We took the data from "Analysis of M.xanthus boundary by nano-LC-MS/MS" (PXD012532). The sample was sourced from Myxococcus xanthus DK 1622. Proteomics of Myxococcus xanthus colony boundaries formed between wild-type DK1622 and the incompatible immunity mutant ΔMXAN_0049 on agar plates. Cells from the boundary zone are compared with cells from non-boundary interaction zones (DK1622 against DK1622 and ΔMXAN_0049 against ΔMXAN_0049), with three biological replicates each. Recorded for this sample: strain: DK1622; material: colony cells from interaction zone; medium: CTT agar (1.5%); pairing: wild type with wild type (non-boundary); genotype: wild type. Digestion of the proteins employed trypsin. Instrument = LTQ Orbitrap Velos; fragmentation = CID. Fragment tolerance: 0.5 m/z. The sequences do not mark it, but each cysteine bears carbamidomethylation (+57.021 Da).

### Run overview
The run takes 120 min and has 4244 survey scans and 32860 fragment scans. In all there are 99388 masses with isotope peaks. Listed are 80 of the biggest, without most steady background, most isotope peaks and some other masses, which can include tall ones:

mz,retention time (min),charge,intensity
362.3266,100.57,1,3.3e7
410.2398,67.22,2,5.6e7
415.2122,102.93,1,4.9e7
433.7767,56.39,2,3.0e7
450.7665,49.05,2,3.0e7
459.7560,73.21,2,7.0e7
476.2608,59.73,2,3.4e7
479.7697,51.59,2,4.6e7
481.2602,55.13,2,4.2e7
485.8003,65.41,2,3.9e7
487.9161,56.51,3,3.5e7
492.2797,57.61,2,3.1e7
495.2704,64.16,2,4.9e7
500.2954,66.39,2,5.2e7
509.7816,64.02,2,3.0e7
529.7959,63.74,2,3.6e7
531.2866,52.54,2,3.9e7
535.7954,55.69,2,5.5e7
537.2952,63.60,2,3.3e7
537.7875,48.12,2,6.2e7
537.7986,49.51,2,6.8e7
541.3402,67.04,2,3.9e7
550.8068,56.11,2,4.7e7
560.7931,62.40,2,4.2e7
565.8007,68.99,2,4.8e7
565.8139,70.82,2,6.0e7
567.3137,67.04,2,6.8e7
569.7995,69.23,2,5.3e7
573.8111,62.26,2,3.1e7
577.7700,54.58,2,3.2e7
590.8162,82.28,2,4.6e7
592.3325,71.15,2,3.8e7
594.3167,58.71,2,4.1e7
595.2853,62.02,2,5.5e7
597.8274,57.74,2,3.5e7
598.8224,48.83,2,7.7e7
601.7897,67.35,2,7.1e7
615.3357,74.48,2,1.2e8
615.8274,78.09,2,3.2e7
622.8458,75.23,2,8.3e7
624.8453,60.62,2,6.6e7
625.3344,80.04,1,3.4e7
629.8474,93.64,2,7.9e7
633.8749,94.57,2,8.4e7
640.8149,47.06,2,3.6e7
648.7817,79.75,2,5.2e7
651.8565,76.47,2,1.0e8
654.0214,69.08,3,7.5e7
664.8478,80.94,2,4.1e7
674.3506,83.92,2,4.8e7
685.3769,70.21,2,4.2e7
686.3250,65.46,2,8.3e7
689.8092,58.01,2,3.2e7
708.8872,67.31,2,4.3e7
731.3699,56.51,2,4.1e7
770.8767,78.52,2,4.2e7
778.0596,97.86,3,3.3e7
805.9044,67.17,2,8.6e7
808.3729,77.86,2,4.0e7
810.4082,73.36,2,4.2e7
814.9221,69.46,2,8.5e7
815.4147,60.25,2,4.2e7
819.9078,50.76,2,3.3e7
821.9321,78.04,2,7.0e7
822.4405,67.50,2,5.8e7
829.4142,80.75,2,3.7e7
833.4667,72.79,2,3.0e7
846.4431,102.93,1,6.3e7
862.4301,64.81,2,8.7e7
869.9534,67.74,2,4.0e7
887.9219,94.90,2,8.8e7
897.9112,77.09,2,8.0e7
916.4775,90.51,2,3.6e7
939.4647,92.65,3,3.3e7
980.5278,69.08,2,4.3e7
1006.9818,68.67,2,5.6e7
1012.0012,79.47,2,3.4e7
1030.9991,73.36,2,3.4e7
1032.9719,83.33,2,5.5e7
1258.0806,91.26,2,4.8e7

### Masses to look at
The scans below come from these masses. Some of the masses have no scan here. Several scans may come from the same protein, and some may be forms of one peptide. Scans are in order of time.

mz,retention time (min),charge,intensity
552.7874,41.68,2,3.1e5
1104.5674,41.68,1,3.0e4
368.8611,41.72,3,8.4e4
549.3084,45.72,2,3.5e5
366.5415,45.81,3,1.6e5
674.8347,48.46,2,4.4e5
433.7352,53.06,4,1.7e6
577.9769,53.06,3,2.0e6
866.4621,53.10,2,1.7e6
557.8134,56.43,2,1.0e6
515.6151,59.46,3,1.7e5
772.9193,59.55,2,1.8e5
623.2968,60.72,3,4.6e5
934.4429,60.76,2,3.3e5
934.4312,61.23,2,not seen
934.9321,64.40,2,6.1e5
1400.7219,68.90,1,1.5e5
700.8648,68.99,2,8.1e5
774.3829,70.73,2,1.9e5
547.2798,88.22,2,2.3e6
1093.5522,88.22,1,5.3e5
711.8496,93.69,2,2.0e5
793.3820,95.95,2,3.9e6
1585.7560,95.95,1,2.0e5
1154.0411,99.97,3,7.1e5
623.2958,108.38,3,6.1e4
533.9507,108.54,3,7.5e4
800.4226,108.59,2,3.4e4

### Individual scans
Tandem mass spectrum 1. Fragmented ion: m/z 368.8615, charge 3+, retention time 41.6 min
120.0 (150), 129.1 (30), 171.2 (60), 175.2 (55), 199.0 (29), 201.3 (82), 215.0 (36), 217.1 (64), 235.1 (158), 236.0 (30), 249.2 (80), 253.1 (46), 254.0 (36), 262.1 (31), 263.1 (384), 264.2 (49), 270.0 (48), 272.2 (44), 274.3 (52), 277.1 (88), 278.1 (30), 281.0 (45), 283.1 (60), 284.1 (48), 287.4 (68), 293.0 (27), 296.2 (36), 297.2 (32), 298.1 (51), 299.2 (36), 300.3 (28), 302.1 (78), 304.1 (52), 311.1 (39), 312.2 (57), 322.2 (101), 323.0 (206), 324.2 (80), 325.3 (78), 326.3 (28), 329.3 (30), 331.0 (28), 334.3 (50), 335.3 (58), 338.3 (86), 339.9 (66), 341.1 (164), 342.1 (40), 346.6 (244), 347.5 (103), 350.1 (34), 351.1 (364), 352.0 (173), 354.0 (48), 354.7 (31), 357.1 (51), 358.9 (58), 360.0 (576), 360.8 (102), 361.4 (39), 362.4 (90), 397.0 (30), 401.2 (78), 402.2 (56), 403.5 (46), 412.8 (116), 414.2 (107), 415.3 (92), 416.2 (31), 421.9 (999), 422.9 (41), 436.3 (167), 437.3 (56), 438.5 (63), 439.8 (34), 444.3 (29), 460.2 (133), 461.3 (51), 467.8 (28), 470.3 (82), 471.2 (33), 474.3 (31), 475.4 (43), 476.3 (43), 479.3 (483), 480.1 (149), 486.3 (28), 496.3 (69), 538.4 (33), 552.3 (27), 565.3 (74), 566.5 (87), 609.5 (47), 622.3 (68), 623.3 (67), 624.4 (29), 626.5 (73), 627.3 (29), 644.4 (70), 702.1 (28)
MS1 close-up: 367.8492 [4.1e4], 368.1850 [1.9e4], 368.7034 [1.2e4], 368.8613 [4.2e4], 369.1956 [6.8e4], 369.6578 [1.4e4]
Peak labels: y4 at 436.3, y6 at 644.4, y6 2+ at 323.0, y8 2+ at 421.9, y9 2+ at 479.3, b2 at 263.1, a2 at 235.1, immonium F at 120.0, y4 13C at 437.3
Peptide: FDVVAHSTTK
Conf.: 99%
From: Cys/Met metabolism PLP-dependent enzyme (MXAN_2035, Q1DAQ9)

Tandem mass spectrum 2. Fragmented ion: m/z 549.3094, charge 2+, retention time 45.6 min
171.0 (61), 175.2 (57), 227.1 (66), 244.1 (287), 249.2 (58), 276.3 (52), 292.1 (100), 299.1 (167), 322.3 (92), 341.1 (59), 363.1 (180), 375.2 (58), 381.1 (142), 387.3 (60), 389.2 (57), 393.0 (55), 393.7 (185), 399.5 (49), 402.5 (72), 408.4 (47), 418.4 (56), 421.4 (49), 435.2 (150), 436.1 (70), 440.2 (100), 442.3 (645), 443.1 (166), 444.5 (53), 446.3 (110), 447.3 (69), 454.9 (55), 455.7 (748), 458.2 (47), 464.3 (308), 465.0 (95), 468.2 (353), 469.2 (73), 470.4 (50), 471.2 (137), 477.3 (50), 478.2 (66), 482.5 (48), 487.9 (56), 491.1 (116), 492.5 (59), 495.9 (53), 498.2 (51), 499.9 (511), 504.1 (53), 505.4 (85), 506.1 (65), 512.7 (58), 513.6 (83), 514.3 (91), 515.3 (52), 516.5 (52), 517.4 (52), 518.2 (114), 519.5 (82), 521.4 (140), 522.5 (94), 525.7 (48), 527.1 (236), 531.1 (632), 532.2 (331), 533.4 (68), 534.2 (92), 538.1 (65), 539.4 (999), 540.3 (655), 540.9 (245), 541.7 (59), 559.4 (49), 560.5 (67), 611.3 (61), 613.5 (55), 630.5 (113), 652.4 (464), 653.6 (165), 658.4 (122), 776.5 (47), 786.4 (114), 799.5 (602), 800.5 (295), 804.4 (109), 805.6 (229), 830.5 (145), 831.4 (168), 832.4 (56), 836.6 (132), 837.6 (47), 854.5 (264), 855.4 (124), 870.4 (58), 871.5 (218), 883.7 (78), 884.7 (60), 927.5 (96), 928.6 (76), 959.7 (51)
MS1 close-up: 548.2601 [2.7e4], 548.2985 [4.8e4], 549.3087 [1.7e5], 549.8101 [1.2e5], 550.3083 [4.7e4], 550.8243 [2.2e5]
Peak labels: y2 at 244.1, y3 at 381.1, y4 at 468.2, y5 at 539.4, y6 at 652.4, y7 at 799.5, y8 at 927.5, y8 2+ at 464.3, y9 2+ at 499.9, b2 at 171.0, b3 at 299.1, b4 at 446.3, b5 at 559.4, b6 at 630.5, b8 at 854.5, y2-NH3 at 227.1, y3-H2O at 363.1, y5-H2O at 521.4, y4 13C at 469.2, y7 13C at 800.5, b8 13C at 855.4
Peptide: VAQFLASHPK
Conf.: 99%
From: Cys/Met metabolism PLP-dependent enzyme (MXAN_2035, Q1DAQ9)

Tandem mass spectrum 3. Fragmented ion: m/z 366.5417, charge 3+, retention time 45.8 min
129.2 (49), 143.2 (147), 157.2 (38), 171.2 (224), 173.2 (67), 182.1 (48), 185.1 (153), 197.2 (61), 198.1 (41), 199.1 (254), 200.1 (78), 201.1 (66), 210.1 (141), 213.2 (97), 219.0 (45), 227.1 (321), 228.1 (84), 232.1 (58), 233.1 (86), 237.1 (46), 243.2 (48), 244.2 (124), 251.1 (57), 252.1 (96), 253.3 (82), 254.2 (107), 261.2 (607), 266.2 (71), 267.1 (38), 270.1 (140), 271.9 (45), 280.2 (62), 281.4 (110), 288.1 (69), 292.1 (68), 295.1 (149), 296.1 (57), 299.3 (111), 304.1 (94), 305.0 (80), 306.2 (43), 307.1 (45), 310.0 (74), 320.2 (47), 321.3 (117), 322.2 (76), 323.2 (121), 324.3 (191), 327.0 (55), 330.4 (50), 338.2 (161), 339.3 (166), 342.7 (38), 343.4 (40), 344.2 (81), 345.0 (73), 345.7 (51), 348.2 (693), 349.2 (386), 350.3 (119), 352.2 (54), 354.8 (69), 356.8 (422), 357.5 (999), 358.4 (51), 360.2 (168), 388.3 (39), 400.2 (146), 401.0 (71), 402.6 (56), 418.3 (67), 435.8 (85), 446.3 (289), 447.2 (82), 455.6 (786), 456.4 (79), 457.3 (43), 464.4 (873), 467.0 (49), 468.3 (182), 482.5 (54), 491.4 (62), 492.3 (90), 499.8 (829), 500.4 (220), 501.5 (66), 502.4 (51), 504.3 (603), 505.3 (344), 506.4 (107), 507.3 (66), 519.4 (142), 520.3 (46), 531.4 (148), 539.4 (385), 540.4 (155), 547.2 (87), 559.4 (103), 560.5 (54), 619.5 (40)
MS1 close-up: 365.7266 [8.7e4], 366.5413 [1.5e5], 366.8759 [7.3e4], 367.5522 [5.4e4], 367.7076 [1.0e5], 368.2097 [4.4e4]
Same neutral mass as scan 2, in a different charge state and at about the same time. The peaks in common include scan 2's b3, b4, b5, y2, y4, y5, y8 2+ and y9 2+.
Peak labels: y2 at 244.2, y4 at 468.3, y5 at 539.4, y5 2+ at 270.1, y8 2+ at 464.4, y9 2+ at 499.8, b2 at 171.2, b3 at 299.3, b4 at 446.3, b5 at 559.4, a2 at 143.2, b4 13C at 447.2, y5 13C at 540.4
Peptide: VAQFLASHPK
Conf.: 99%
From: Cys/Met metabolism PLP-dependent enzyme (MXAN_2035, Q1DAQ9)

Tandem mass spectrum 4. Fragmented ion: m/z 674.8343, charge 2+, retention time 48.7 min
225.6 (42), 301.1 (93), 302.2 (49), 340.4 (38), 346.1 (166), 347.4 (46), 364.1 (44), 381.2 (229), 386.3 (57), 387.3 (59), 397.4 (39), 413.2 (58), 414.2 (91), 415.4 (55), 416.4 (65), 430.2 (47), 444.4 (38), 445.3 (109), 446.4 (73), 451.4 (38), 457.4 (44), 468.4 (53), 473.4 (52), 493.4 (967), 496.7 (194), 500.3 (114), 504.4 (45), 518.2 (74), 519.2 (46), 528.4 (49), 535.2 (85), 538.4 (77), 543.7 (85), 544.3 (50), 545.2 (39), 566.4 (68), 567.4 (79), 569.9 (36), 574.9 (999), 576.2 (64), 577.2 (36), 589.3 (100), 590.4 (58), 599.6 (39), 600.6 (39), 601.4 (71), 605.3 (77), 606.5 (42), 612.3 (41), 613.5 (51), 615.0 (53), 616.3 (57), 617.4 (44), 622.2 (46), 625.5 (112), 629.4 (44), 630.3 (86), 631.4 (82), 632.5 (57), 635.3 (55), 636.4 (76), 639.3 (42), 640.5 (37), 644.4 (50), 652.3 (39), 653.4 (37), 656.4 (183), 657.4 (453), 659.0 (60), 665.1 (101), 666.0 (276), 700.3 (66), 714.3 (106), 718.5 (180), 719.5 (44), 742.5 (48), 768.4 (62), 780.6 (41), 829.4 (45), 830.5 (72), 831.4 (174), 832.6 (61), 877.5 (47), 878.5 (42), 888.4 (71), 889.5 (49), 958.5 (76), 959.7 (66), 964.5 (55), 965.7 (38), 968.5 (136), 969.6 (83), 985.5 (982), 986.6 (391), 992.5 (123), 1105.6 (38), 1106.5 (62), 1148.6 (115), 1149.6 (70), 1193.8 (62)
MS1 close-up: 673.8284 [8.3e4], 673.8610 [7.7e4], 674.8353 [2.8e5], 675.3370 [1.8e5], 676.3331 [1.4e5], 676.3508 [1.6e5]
Peak labels: y3 at 381.2, y5 at 589.3, y6 at 718.5, y8 at 888.4, y9 at 985.5, y9 2+ at 493.4, y10 at 1148.6, y10 2+ at 574.9, y11 2+ at 625.5, b6 at 631.4, b9 at 968.5, b11 at 1193.8, y6-H2O at 700.3, b3-H2O at 346.1, b5-H2O or y4-H2O at 500.3, y7 or b8 at 831.4, precursor-H2O 2+ at 666.0, y6 13C at 719.5, y8 13C at 889.5, b9 13C at 969.6, y9 13C at 986.6, y10 13C at 1149.6
Peptide: VTYPGLEAHPQH
Conf.: 99%
From: Cys/Met metabolism PLP-dependent enzyme (MXAN_2035, Q1DAQ9)

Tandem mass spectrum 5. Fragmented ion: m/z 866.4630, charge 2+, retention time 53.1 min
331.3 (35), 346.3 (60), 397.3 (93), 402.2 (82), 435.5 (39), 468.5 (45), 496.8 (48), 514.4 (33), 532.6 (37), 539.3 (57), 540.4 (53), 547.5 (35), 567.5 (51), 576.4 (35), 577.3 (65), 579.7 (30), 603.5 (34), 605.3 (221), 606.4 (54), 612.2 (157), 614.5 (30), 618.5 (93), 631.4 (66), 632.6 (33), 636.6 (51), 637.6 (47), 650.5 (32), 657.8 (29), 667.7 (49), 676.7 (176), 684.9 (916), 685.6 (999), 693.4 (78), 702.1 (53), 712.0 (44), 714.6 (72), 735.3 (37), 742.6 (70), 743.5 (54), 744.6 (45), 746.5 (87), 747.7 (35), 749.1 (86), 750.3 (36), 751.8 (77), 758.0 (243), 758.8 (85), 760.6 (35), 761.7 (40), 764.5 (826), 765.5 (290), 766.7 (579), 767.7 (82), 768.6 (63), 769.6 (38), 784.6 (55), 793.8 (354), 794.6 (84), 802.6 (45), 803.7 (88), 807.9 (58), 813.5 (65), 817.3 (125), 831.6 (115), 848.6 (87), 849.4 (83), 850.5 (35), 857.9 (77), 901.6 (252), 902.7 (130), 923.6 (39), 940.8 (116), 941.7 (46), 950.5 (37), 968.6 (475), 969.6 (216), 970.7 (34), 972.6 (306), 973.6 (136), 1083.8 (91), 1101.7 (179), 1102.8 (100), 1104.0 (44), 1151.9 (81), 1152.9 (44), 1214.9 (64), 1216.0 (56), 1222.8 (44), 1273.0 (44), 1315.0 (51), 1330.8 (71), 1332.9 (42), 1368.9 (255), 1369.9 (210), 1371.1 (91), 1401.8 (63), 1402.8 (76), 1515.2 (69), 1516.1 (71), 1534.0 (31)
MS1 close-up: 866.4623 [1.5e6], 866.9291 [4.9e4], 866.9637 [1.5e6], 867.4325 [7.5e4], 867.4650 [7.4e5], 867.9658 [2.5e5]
Relative to scan 4, this peptide measures about 383.26 Da heavier. The peaks in common include that scan's b6 and b9. Moved by the same mass, divided by the ion's charge: scan 4's y3 to 764.5 (y7 here), y5 to 972.6 (y9 here), y6 to 1101.7 (y10 here), y9 to 1368.9 (y13 here), y9 2+ to 684.9 (y13 2+ here).
Peak labels: y3 at 331.3, y4 at 402.2, y5 at 539.3, y7 at 764.5, y8 at 901.6, y9 at 972.6, y10 at 1101.7, y13 at 1368.9, y13 2+ at 684.9, y14 2+ at 766.7, y15 2+ at 817.3, b6 at 631.4, b7 at 760.6, b8 at 831.6, b9 at 968.6, b12 at 1330.8, b13 at 1401.8, b15 2+ at 793.8, y6-NH3 at 650.5, y7-H2O at 746.5, b3-H2O at 346.3, b8-H2O at 813.5, b9-H2O at 950.5, a6 at 603.5, b6 13C at 632.6, y7-H2O 13C at 747.7, y7 13C at 765.5, y8 13C at 902.7, b9 13C at 969.6, y9 13C at 973.6, y10 13C at 1102.8, y13 13C at 1369.9
Peptide: VTYPGLEAHPQHALAK
Conf.: 99%
From: Cys/Met metabolism PLP-dependent enzyme (MXAN_2035, Q1DAQ9)

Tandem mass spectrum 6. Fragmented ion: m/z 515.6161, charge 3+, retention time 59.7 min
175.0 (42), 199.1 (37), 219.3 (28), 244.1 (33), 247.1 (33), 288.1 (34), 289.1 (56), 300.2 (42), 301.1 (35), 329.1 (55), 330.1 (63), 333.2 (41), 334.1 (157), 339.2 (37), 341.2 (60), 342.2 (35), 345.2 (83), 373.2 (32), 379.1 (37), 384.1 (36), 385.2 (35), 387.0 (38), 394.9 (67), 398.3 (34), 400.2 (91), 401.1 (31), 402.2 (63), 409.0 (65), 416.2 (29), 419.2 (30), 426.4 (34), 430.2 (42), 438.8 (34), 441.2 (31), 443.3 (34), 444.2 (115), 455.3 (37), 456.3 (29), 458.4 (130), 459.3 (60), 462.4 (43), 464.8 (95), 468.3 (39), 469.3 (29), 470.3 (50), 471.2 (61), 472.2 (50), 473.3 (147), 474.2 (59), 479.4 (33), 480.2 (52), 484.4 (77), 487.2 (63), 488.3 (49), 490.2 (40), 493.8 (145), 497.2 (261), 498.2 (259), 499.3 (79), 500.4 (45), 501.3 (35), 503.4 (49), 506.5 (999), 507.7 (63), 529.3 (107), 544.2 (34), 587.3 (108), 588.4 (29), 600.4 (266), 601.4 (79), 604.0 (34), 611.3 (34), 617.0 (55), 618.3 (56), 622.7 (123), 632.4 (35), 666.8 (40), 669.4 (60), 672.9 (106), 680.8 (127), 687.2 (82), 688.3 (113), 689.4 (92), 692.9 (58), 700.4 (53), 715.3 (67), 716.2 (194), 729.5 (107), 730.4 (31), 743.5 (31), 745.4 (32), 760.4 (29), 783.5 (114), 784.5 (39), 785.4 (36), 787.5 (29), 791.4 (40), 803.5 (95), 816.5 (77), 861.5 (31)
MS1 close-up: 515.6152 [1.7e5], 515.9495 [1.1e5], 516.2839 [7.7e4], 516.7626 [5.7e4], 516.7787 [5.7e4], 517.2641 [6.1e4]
Peak labels: y3 at 345.2, y4 at 458.4, y5 at 529.3, y6 at 600.4, y7 at 729.5, y12 2+ at 672.9, y13 2+ at 716.2, b6 at 669.4, b7 at 816.5, b8 2+ at 473.3, y6 13C at 601.4, y7 13C at 730.4
Peptide: LSKPENFEAAITPK
Conf.: 99%
From: Cys/Met metabolism PLP-dependent enzyme (MXAN_2035, Q1DAQ9)

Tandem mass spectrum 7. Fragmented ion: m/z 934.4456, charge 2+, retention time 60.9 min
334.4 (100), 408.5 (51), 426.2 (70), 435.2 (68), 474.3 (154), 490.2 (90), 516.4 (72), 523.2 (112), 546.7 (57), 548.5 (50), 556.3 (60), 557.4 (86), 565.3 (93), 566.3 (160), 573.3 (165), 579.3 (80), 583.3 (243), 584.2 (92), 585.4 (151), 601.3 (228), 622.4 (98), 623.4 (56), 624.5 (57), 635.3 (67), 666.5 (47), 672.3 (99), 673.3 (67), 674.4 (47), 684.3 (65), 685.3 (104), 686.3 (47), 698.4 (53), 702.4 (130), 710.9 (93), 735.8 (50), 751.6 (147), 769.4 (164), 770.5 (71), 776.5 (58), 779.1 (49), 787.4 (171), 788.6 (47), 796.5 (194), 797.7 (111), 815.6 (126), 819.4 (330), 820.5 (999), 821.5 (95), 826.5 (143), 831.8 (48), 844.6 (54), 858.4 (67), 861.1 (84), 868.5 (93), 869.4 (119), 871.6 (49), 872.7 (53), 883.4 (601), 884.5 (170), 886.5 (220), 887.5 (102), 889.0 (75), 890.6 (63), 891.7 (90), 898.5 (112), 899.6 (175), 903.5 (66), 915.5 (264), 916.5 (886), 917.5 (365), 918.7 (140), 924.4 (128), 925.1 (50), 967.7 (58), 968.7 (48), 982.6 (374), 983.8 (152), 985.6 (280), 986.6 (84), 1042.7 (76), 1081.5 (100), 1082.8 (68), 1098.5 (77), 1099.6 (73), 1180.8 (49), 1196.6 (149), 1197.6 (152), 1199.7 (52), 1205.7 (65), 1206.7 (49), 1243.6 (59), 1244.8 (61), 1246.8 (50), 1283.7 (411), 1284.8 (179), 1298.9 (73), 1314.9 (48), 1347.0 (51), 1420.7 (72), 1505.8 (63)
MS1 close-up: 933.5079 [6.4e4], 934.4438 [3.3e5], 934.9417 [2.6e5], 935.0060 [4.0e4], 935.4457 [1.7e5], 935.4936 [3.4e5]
Peak labels: y4 at 523.2, y5 at 622.4, y7 at 826.5, y8 at 883.4, y9 at 982.6, y11 at 1196.6, y12 at 1283.7, y13 at 1420.7, y13 2+ at 710.9, y15 2+ at 796.5, b5 at 585.4, b6 at 672.3, b7 at 787.4, b8 at 886.5, b9 at 985.6, b10 at 1042.7, b12 at 1246.8, b14 at 1505.8, b8-H2O at 868.5, b8-NH3 at 869.4, b9-H2O at 967.7, a5 at 557.4, y6 or b7-H2O at 769.4, y10 or b11-H2O at 1081.5, b7 13C at 788.6, y8 13C at 884.5, b8 13C at 887.5, y9 13C at 983.8, b9 13C at 986.6, y12 13C at 1284.8
Peptide: YINGHSDVVGGFVCTSR
Conf.: 99%
From: Cys/Met metabolism PLP-dependent enzyme (MXAN_2035, Q1DAQ9)

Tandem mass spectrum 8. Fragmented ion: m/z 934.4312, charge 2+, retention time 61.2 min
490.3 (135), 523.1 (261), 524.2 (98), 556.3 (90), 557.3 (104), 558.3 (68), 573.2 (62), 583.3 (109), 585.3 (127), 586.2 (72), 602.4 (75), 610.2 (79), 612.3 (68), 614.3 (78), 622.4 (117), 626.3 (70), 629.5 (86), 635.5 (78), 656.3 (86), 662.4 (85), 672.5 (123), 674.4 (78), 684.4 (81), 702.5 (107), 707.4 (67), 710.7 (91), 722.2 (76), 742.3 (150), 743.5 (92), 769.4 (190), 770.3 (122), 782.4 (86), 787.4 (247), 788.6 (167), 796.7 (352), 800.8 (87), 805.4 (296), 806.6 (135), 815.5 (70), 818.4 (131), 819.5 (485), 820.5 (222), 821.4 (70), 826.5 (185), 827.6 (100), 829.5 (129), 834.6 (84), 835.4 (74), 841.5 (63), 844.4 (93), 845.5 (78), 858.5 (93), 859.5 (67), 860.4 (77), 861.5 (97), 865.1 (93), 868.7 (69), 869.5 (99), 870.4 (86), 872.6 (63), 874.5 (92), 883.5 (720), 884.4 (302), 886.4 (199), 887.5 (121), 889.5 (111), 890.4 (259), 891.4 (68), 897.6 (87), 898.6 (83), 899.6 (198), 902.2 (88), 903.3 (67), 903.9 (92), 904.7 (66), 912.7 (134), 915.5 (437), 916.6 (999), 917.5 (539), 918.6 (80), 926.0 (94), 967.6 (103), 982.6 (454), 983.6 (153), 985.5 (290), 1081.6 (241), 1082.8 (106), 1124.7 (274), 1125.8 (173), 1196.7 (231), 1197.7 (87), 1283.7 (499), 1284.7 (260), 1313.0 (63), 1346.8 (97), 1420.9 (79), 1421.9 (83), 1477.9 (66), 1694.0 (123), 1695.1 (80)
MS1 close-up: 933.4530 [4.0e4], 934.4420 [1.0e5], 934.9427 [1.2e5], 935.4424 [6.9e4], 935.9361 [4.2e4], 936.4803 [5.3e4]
Same precursor as scan 7 and at about the same time. Recurring here: that scan's b9, y5, y7, y8, y9, y11, y12 and y15 2+.
Peak labels: y5 at 622.4, y7 at 826.5, y8 at 883.5, y9 at 982.6, y10 at 1081.6, y11 at 1196.7, y12 at 1283.7, y15 2+ at 796.7, b5 at 585.3, b6 at 672.5, b7 at 787.4, b8 at 886.4, b9 at 985.5, b8-NH3 at 869.5, b9-H2O at 967.6, a5 at 557.3, a8 at 858.5, y6 or b7-H2O at 769.4, y7 13C at 827.6, y8 13C at 884.4, b8 13C at 887.5, y9 13C at 983.6, y11 13C at 1197.7, y12 13C at 1284.7
Peptide: YINGHSDVVGGFVCTSR
Conf.: 90%
From: Cys/Met metabolism PLP-dependent enzyme (MXAN_2035, Q1DAQ9)

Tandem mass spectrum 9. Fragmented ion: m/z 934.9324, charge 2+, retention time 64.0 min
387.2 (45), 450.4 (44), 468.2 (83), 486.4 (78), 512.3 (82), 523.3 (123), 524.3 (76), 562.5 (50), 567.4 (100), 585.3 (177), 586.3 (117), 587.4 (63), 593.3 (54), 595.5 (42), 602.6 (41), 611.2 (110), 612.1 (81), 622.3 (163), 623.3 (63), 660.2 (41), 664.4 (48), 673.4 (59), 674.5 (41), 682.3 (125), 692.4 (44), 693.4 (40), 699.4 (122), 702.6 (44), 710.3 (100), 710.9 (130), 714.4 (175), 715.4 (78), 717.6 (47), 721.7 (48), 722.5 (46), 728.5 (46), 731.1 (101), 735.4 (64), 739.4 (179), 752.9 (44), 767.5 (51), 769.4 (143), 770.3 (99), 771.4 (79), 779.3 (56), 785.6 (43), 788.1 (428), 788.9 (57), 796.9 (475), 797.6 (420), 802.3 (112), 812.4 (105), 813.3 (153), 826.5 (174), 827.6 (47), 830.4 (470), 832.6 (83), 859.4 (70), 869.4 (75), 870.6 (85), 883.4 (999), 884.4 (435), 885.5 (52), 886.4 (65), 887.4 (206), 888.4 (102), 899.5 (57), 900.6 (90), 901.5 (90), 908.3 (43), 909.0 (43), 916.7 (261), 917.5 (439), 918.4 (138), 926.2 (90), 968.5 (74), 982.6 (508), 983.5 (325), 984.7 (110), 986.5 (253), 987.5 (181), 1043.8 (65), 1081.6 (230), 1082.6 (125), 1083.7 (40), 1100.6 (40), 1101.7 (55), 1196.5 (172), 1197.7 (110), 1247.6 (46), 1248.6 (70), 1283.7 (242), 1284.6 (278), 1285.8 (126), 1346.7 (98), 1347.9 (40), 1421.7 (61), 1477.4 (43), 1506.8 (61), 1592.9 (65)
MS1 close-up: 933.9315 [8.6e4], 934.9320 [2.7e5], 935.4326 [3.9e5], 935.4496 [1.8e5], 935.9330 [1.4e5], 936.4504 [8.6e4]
Relative to scan 7, the neutral mass is about 0.97 Da heavier. Recurring here: that scan's y5, y7, y8, y9, y11, y12, y13 2+ and y15 2+.
Peak labels: y4 at 523.3, y5 at 622.3, y6 at 769.4, y7 at 826.5, y8 at 883.4, y9 at 982.6, y10 at 1081.6, y11 at 1196.5, y12 at 1283.7, y13 2+ at 710.9, y14 2+ at 739.4, y15 2+ at 796.9, b5 at 586.3, b6 at 673.4, b8 at 887.4, b9 at 986.5, b11 at 1100.6, b12 at 1247.6, b13 at 1346.7, b14 at 1506.8, b8-H2O at 869.4, b9-H2O at 968.5, precursor-H2O 2+ at 926.2, y5 13C at 623.3, y7 13C at 827.6, y8 13C at 884.4, b8 13C at 888.4, y9 13C at 983.5, b9 13C at 987.5, y10 13C at 1082.6
Peptide: YIN[Deamidated]GHSDVVGGFVCTSR
Conf.: 95%
From: Cys/Met metabolism PLP-dependent enzyme (MXAN_2035, Q1DAQ9)

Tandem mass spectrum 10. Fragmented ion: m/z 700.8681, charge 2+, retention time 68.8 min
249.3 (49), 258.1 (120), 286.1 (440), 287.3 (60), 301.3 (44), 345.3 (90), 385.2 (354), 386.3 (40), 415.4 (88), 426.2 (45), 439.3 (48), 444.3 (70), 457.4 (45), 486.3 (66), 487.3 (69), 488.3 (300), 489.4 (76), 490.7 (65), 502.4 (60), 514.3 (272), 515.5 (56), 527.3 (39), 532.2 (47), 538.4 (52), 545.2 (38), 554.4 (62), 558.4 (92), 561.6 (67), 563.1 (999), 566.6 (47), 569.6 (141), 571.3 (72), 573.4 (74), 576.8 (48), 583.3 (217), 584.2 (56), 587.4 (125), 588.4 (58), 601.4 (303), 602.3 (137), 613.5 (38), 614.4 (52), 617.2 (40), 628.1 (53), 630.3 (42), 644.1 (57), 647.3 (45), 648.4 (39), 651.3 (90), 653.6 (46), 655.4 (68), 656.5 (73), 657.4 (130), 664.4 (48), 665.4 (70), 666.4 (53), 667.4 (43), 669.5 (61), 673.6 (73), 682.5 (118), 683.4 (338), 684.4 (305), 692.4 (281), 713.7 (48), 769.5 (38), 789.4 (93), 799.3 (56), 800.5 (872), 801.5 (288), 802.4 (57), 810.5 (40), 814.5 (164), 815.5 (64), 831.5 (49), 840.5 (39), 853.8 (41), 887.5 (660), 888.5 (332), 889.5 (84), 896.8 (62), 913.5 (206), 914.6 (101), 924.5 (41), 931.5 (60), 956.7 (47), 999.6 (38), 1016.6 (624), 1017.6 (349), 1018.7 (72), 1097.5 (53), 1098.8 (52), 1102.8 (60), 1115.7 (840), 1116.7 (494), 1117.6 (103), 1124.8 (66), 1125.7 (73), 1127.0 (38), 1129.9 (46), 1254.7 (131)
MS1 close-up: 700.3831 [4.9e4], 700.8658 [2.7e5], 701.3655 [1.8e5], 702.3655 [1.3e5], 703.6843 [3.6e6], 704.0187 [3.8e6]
Peak labels: y4 at 488.3, y7 at 800.5, y8 at 887.5, y9 at 1016.6, y10 at 1115.7, y10 2+ at 558.4, y11 2+ at 651.3, b2 at 286.1, b3 at 385.2, b4 at 514.3, b5 at 601.4, b7 at 799.3, b8 at 913.5, b11 at 1254.7, y9-NH3 at 999.6, y10-H2O at 1097.5, b5-H2O at 583.3, a2 at 258.1, a4 at 486.3, a5 at 573.4, b3 13C at 386.3, y4 13C at 489.4, b4 13C at 515.5, b5-H2O 13C at 584.2, y7 13C at 801.5, y8 13C at 888.5, b8 13C at 914.6, y9 13C at 1017.6, y10 13C at 1116.7
Peptide: VWVESPTNPMLK
Conf.: 99%
From: Cys/Met metabolism PLP-dependent enzyme (MXAN_2035, Q1DAQ9)

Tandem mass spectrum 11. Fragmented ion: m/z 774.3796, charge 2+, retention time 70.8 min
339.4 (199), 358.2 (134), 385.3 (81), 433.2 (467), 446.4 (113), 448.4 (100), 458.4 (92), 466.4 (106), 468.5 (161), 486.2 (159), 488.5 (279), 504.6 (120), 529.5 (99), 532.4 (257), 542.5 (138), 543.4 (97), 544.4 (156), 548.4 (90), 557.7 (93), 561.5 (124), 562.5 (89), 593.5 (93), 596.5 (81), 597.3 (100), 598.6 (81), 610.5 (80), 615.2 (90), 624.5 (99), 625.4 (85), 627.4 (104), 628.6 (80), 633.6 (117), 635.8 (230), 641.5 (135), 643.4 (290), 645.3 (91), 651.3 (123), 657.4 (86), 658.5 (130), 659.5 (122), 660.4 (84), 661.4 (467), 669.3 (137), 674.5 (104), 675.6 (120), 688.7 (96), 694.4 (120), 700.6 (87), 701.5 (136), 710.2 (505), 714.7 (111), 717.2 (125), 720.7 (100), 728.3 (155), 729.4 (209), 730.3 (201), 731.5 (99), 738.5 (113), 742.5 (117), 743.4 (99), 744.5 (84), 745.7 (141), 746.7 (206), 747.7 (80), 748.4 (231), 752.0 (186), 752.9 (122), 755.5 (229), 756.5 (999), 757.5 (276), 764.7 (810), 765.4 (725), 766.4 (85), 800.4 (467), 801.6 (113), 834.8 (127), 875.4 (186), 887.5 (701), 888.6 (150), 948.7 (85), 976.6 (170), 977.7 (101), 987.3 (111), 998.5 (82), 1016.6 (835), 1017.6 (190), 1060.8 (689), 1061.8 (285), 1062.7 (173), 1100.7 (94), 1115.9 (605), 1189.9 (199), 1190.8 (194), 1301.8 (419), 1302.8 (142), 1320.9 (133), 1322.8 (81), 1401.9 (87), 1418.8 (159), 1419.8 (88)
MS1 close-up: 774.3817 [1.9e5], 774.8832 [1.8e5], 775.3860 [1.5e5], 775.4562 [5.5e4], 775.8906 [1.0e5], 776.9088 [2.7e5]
Compared with scan 10, the neutral mass is about 147.02 Da heavier. Shared peaks include that scan's y4, y7, y8, y9 and y10. Shifted by that mass: that scan's b2 to 433.2 (b3 here), b3 to 532.4 (b4 here), b4 to 661.4 (b5 here), b5 to 748.4 (b6 here), b8 to 1060.8 (b9 here).
Peak labels: y4 at 488.5, y7 at 800.4, y8 at 887.5, y9 at 1016.6, y10 at 1115.9, y11 at 1301.8, b3 at 433.2, b4 at 532.4, b5 at 661.4, b6 at 748.4, b9 at 1060.8, b12 at 1401.9, b5-H2O at 643.4, precursor-H2O 2+ at 765.4, y7 13C at 801.6, y8 13C at 888.6, y9 13C at 1017.6, b9 13C at 1061.8, y11 13C at 1302.8
Peptide: M[Oxidation]VWVESPTNPMLK
Conf.: 99%
From: Cys/Met metabolism PLP-dependent enzyme (MXAN_2035, Q1DAQ9)

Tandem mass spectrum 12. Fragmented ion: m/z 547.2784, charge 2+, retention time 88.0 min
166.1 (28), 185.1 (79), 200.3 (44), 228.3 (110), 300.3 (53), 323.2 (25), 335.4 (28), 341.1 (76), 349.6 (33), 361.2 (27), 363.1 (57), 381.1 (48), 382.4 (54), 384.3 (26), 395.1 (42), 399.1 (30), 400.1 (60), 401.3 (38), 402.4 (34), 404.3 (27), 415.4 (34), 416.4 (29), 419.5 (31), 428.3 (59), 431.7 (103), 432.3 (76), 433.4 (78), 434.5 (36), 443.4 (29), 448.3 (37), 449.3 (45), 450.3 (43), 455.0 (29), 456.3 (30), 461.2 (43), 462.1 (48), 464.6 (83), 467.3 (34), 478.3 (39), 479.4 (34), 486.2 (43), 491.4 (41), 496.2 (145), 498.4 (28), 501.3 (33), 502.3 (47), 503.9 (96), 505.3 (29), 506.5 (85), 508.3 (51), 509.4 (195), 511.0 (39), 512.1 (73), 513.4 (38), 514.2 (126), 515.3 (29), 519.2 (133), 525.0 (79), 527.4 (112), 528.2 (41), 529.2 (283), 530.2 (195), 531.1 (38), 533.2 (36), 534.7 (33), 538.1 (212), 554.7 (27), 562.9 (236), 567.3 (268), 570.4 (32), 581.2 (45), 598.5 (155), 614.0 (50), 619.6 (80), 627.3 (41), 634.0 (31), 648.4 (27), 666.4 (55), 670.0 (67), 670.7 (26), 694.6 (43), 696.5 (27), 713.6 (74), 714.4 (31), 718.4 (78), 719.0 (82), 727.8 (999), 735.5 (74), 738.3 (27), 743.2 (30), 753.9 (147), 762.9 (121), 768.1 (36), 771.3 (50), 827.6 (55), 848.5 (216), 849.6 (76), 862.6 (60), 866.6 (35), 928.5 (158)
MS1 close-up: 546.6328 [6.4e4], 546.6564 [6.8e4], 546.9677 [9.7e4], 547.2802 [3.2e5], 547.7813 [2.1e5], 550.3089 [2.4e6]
Peak labels: y1 at 166.1, y3 at 381.1, y4 at 496.2, y5 at 567.3, b2 at 228.3, b4 at 428.3, b5 at 527.4, b6 at 598.5, b9 at 928.5, y4-H2O at 478.3, y6-H2O at 648.4, y8-H2O at 848.5, b3-H2O at 323.2, b5-H2O at 509.4, a2 at 200.3, precursor-H2O 2+ at 538.1, b5 13C at 528.2, y8-H2O 13C at 849.6
Peptide: NILSVADNTF
Conf.: 99%
From: Cys/Met metabolism PLP-dependent enzyme (MXAN_2035, Q1DAQ9)

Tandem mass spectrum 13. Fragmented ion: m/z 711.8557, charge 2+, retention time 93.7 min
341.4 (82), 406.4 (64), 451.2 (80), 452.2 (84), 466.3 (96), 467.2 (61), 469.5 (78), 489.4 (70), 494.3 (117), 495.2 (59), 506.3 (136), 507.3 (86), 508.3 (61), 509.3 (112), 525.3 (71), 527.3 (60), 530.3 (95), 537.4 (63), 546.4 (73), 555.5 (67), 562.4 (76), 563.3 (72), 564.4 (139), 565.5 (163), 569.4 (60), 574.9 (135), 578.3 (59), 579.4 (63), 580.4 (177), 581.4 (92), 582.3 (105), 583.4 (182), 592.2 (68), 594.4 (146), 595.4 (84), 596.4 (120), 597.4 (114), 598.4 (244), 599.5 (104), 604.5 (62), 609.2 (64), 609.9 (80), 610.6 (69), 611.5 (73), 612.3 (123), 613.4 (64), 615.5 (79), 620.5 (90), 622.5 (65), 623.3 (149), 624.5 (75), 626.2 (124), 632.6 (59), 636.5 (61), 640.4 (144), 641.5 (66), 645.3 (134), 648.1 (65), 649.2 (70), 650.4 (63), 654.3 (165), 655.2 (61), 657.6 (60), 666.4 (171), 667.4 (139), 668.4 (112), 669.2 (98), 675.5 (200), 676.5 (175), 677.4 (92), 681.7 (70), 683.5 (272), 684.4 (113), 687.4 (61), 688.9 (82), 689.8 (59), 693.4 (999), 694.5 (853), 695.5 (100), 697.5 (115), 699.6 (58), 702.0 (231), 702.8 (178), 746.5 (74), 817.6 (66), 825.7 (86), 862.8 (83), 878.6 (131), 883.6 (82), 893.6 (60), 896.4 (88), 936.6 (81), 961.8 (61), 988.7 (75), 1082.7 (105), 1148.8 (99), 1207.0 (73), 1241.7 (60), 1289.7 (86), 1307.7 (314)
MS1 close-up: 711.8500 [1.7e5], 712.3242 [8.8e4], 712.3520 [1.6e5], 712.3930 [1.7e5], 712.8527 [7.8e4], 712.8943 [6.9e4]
Relative to scan 12, this peptide measures about 329.15 Da heavier. Shared peaks include scan 12's b5 and b6. Shifted by that mass: scan 12's y5 to 896.4 (y8 here).
Peak labels: y5 at 596.4, y8 at 896.4, y10 at 1082.7, b3 at 341.4, b5 at 527.3, b6 at 598.4, b12 at 1307.7, y5-H2O at 578.3, b5-H2O at 509.3, b6-H2O at 580.4, b12-H2O at 1289.7, b6 13C at 599.5
Peptide: NILSVADNTFMTP
Conf.: 99%
From: Cys/Met metabolism PLP-dependent enzyme (MXAN_2035, Q1DAQ9)

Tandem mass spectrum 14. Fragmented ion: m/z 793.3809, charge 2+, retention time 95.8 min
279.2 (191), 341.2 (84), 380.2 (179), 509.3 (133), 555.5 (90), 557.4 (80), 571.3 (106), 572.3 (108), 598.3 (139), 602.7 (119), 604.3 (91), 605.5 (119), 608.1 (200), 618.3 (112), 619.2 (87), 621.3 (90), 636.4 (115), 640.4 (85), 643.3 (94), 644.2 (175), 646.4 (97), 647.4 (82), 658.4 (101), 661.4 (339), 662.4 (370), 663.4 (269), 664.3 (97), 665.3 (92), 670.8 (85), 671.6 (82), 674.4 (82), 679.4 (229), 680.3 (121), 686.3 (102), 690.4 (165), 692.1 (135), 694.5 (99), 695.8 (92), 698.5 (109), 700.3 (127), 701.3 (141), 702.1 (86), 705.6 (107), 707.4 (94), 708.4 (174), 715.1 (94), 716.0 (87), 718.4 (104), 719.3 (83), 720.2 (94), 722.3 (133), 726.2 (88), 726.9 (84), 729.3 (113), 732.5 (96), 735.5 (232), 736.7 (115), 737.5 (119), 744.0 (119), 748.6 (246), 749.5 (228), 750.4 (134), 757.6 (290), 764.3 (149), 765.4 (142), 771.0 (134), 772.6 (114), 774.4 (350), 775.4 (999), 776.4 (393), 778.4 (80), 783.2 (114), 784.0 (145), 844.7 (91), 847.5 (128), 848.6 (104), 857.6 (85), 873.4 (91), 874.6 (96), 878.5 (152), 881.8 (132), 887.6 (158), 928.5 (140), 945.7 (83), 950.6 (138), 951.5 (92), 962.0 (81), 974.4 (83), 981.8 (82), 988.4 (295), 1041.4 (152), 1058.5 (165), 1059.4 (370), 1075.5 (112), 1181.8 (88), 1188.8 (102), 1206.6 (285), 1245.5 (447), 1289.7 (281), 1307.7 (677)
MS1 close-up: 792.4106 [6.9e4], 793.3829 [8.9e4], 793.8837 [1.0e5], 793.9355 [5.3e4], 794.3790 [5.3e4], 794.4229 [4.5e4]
Compared with scan 13, the neutral mass is about 163.05 Da heavier. Recurring here: that scan's b3, b6 and b12. Shifted by that mass: scan 13's y8 to 1059.4 (y9 here), y10 to 1245.5 (y11 here).
Peak labels: y2 at 279.2, y3 at 380.2, y5 at 658.4, y7 at 873.4, y8 at 988.4, y9 at 1059.4, y11 at 1245.5, b3 at 341.2, b6 at 598.3, b9 at 928.5, b10 at 1075.5, b11 at 1206.6, b12 at 1307.7, y9-H2O at 1041.4, b5-H2O at 509.3, b10-NH3 at 1058.5
Peptide: NILSVADNTFMTPY
Conf.: 99%
From: Cys/Met metabolism PLP-dependent enzyme (MXAN_2035, Q1DAQ9)

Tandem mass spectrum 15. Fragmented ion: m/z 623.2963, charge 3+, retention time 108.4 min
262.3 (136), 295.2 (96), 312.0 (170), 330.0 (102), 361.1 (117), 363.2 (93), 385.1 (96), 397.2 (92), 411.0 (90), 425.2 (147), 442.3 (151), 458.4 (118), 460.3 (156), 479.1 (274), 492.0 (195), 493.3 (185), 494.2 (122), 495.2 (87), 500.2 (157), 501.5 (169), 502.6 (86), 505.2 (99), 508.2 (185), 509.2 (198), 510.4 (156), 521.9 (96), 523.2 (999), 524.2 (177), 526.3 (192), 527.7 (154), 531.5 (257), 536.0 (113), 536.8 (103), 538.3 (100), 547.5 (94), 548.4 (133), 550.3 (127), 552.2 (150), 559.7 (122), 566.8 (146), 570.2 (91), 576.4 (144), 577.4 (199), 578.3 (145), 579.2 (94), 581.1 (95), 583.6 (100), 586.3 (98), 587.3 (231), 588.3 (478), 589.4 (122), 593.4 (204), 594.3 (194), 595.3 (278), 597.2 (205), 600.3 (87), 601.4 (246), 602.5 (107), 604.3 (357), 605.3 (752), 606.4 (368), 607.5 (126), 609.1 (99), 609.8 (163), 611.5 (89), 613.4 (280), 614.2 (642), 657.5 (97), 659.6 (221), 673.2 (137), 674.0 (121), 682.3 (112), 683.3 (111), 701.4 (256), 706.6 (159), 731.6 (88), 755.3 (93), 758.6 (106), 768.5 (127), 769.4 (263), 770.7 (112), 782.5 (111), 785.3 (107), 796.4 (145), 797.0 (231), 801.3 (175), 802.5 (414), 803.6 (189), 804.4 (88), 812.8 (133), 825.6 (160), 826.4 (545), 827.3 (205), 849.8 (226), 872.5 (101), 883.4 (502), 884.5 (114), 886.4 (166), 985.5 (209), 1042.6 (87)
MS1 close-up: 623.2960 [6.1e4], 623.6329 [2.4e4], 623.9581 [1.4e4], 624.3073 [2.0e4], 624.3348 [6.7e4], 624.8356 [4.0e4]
Same neutral mass as scan 7, at another charge, but 47 min later. Shared peaks include that scan's b8, b9, b10, y4, y7, y8 and y15 2+.
Peak labels: y3 at 363.2, y4 at 523.2, y6 at 769.4, y7 at 826.4, y8 at 883.4, y8 2+ at 442.3, y9 2+ at 492.0, y15 2+ at 796.4, b8 at 886.4, b9 at 985.5, b10 at 1042.6, b10 2+ at 521.9, b11 2+ at 550.3, y4-H2O at 505.2, y5-H2O at 604.3, y5-NH3 at 605.3, y2 or y4 2+ at 262.3, b9 2+ or y14 3+ at 493.3, y4 13C at 524.2, y5-NH3 13C at 606.4, y7 13C at 827.3, y8 13C at 884.5
Peptide: YINGHSDVVGGFVCTSR
Conf.: 99%
From: Cys/Met metabolism PLP-dependent enzyme (MXAN_2035, Q1DAQ9)

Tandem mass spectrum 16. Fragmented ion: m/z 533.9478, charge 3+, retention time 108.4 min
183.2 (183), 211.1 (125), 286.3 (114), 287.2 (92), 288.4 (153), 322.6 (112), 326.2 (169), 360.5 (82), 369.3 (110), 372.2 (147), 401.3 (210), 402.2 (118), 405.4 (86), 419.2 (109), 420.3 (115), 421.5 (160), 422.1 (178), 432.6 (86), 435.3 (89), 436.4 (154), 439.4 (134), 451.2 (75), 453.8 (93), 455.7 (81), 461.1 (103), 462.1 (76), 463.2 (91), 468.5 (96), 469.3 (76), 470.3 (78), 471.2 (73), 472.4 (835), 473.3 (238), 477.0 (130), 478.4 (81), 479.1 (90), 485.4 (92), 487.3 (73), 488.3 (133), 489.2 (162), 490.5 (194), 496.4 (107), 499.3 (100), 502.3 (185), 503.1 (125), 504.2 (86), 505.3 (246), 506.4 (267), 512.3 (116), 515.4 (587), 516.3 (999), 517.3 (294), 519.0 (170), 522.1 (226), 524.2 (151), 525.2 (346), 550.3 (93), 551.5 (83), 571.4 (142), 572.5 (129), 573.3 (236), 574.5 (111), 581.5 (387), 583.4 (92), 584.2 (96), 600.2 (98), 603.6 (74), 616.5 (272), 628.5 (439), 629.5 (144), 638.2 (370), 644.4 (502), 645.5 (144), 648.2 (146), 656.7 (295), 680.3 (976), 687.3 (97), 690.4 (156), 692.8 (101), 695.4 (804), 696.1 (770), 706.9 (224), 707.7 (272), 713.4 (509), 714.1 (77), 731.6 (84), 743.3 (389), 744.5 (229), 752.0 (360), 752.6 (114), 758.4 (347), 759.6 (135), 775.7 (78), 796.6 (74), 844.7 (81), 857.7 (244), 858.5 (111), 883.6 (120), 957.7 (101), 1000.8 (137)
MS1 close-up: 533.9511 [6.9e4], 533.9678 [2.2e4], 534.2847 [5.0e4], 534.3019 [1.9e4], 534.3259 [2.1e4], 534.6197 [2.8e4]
Against scan 1, the neutral mass is about 495.26 Da heavier. Shared peaks include scan 1's y4 and y6. Moved by the same mass: scan 1's b2 to 758.4 (b7 here).
Peak labels: y4 at 436.4, y5 at 573.3, y6 at 644.4, y7 at 743.3, y7 2+ at 372.2, y11 2+ at 581.5, y12 2+ at 638.2, y13 2+ at 695.4, y14 2+ at 752.0, b2 at 211.1, b3 at 326.2, b4 at 439.4, b5 at 496.4, b7 at 758.4, y4-NH3 at 419.2, y5 13C at 574.5, y6 13C at 645.5, y7 13C at 744.5, b7 13C at 759.6
Peptide: PLDLGFDVVAHSTTK
Conf.: 99%
From: Cys/Met metabolism PLP-dependent enzyme (MXAN_2035, Q1DAQ9)

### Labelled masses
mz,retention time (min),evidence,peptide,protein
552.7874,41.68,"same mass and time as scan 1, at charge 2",FDVVAHSTTK,Cys/Met metabolism PLP-dependent enzyme (Q1DAQ9)
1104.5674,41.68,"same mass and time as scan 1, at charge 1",FDVVAHSTTK,Cys/Met metabolism PLP-dependent enzyme (Q1DAQ9)
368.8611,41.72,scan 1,FDVVAHSTTK,Cys/Met metabolism PLP-dependent enzyme (Q1DAQ9)
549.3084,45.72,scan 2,VAQFLASHPK,Cys/Met metabolism PLP-dependent enzyme (Q1DAQ9)
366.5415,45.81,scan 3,VAQFLASHPK,Cys/Met metabolism PLP-dependent enzyme (Q1DAQ9)
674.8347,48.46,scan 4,VTYPGLEAHPQH,Cys/Met metabolism PLP-dependent enzyme (Q1DAQ9)
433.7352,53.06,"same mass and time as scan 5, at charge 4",VTYPGLEAHPQHALAK,Cys/Met metabolism PLP-dependent enzyme (Q1DAQ9)
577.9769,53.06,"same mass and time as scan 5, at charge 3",VTYPGLEAHPQHALAK,Cys/Met metabolism PLP-dependent enzyme (Q1DAQ9)
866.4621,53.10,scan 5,VTYPGLEAHPQHALAK,Cys/Met metabolism PLP-dependent enzyme (Q1DAQ9)
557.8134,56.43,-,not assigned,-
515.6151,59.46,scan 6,LSKPENFEAAITPK,Cys/Met metabolism PLP-dependent enzyme (Q1DAQ9)
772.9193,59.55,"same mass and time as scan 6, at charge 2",LSKPENFEAAITPK,Cys/Met metabolism PLP-dependent enzyme (Q1DAQ9)
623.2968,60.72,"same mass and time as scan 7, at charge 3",YINGHSDVVGGFVCTSR,Cys/Met metabolism PLP-dependent enzyme (Q1DAQ9)
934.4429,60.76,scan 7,YINGHSDVVGGFVCTSR,Cys/Met metabolism PLP-dependent enzyme (Q1DAQ9)
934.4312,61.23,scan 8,YINGHSDVVGGFVCTSR,Cys/Met metabolism PLP-dependent enzyme (Q1DAQ9)
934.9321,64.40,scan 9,YIN[Deamidated]GHSDVVGGFVCTSR,Cys/Met metabolism PLP-dependent enzyme (Q1DAQ9)
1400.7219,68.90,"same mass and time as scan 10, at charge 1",VWVESPTNPMLK,Cys/Met metabolism PLP-dependent enzyme (Q1DAQ9)
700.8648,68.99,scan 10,VWVESPTNPMLK,Cys/Met metabolism PLP-dependent enzyme (Q1DAQ9)
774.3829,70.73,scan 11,M[Oxidation]VWVESPTNPMLK,Cys/Met metabolism PLP-dependent enzyme (Q1DAQ9)
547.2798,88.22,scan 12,NILSVADNTF,Cys/Met metabolism PLP-dependent enzyme (Q1DAQ9)
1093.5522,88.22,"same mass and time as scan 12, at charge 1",NILSVADNTF,Cys/Met metabolism PLP-dependent enzyme (Q1DAQ9)
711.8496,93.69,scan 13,NILSVADNTFMTP,Cys/Met metabolism PLP-dependent enzyme (Q1DAQ9)
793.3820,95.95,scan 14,NILSVADNTFMTPY,Cys/Met metabolism PLP-dependent enzyme (Q1DAQ9)
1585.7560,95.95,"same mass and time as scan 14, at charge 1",NILSVADNTFMTPY,Cys/Met metabolism PLP-dependent enzyme (Q1DAQ9)
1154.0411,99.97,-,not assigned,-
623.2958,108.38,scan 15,YINGHSDVVGGFVCTSR,Cys/Met metabolism PLP-dependent enzyme (Q1DAQ9)
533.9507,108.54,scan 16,PLDLGFDVVAHSTTK,Cys/Met metabolism PLP-dependent enzyme (Q1DAQ9)
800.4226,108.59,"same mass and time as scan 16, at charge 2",PLDLGFDVVAHSTTK,Cys/Met metabolism PLP-dependent enzyme (Q1DAQ9)

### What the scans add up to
- Scans 1, 2, 3, 4, 5, 6, 7, 8, 9, 10, 11, 12, 13, 14, 15 and 16: 12 peptides of Cys/Met metabolism PLP-dependent enzyme (MXAN_2035, Q1DAQ9). These scans cover residues 121-134, 137-149, 164-177, 181-212, 259-268 and 272-287 of its 381 residues.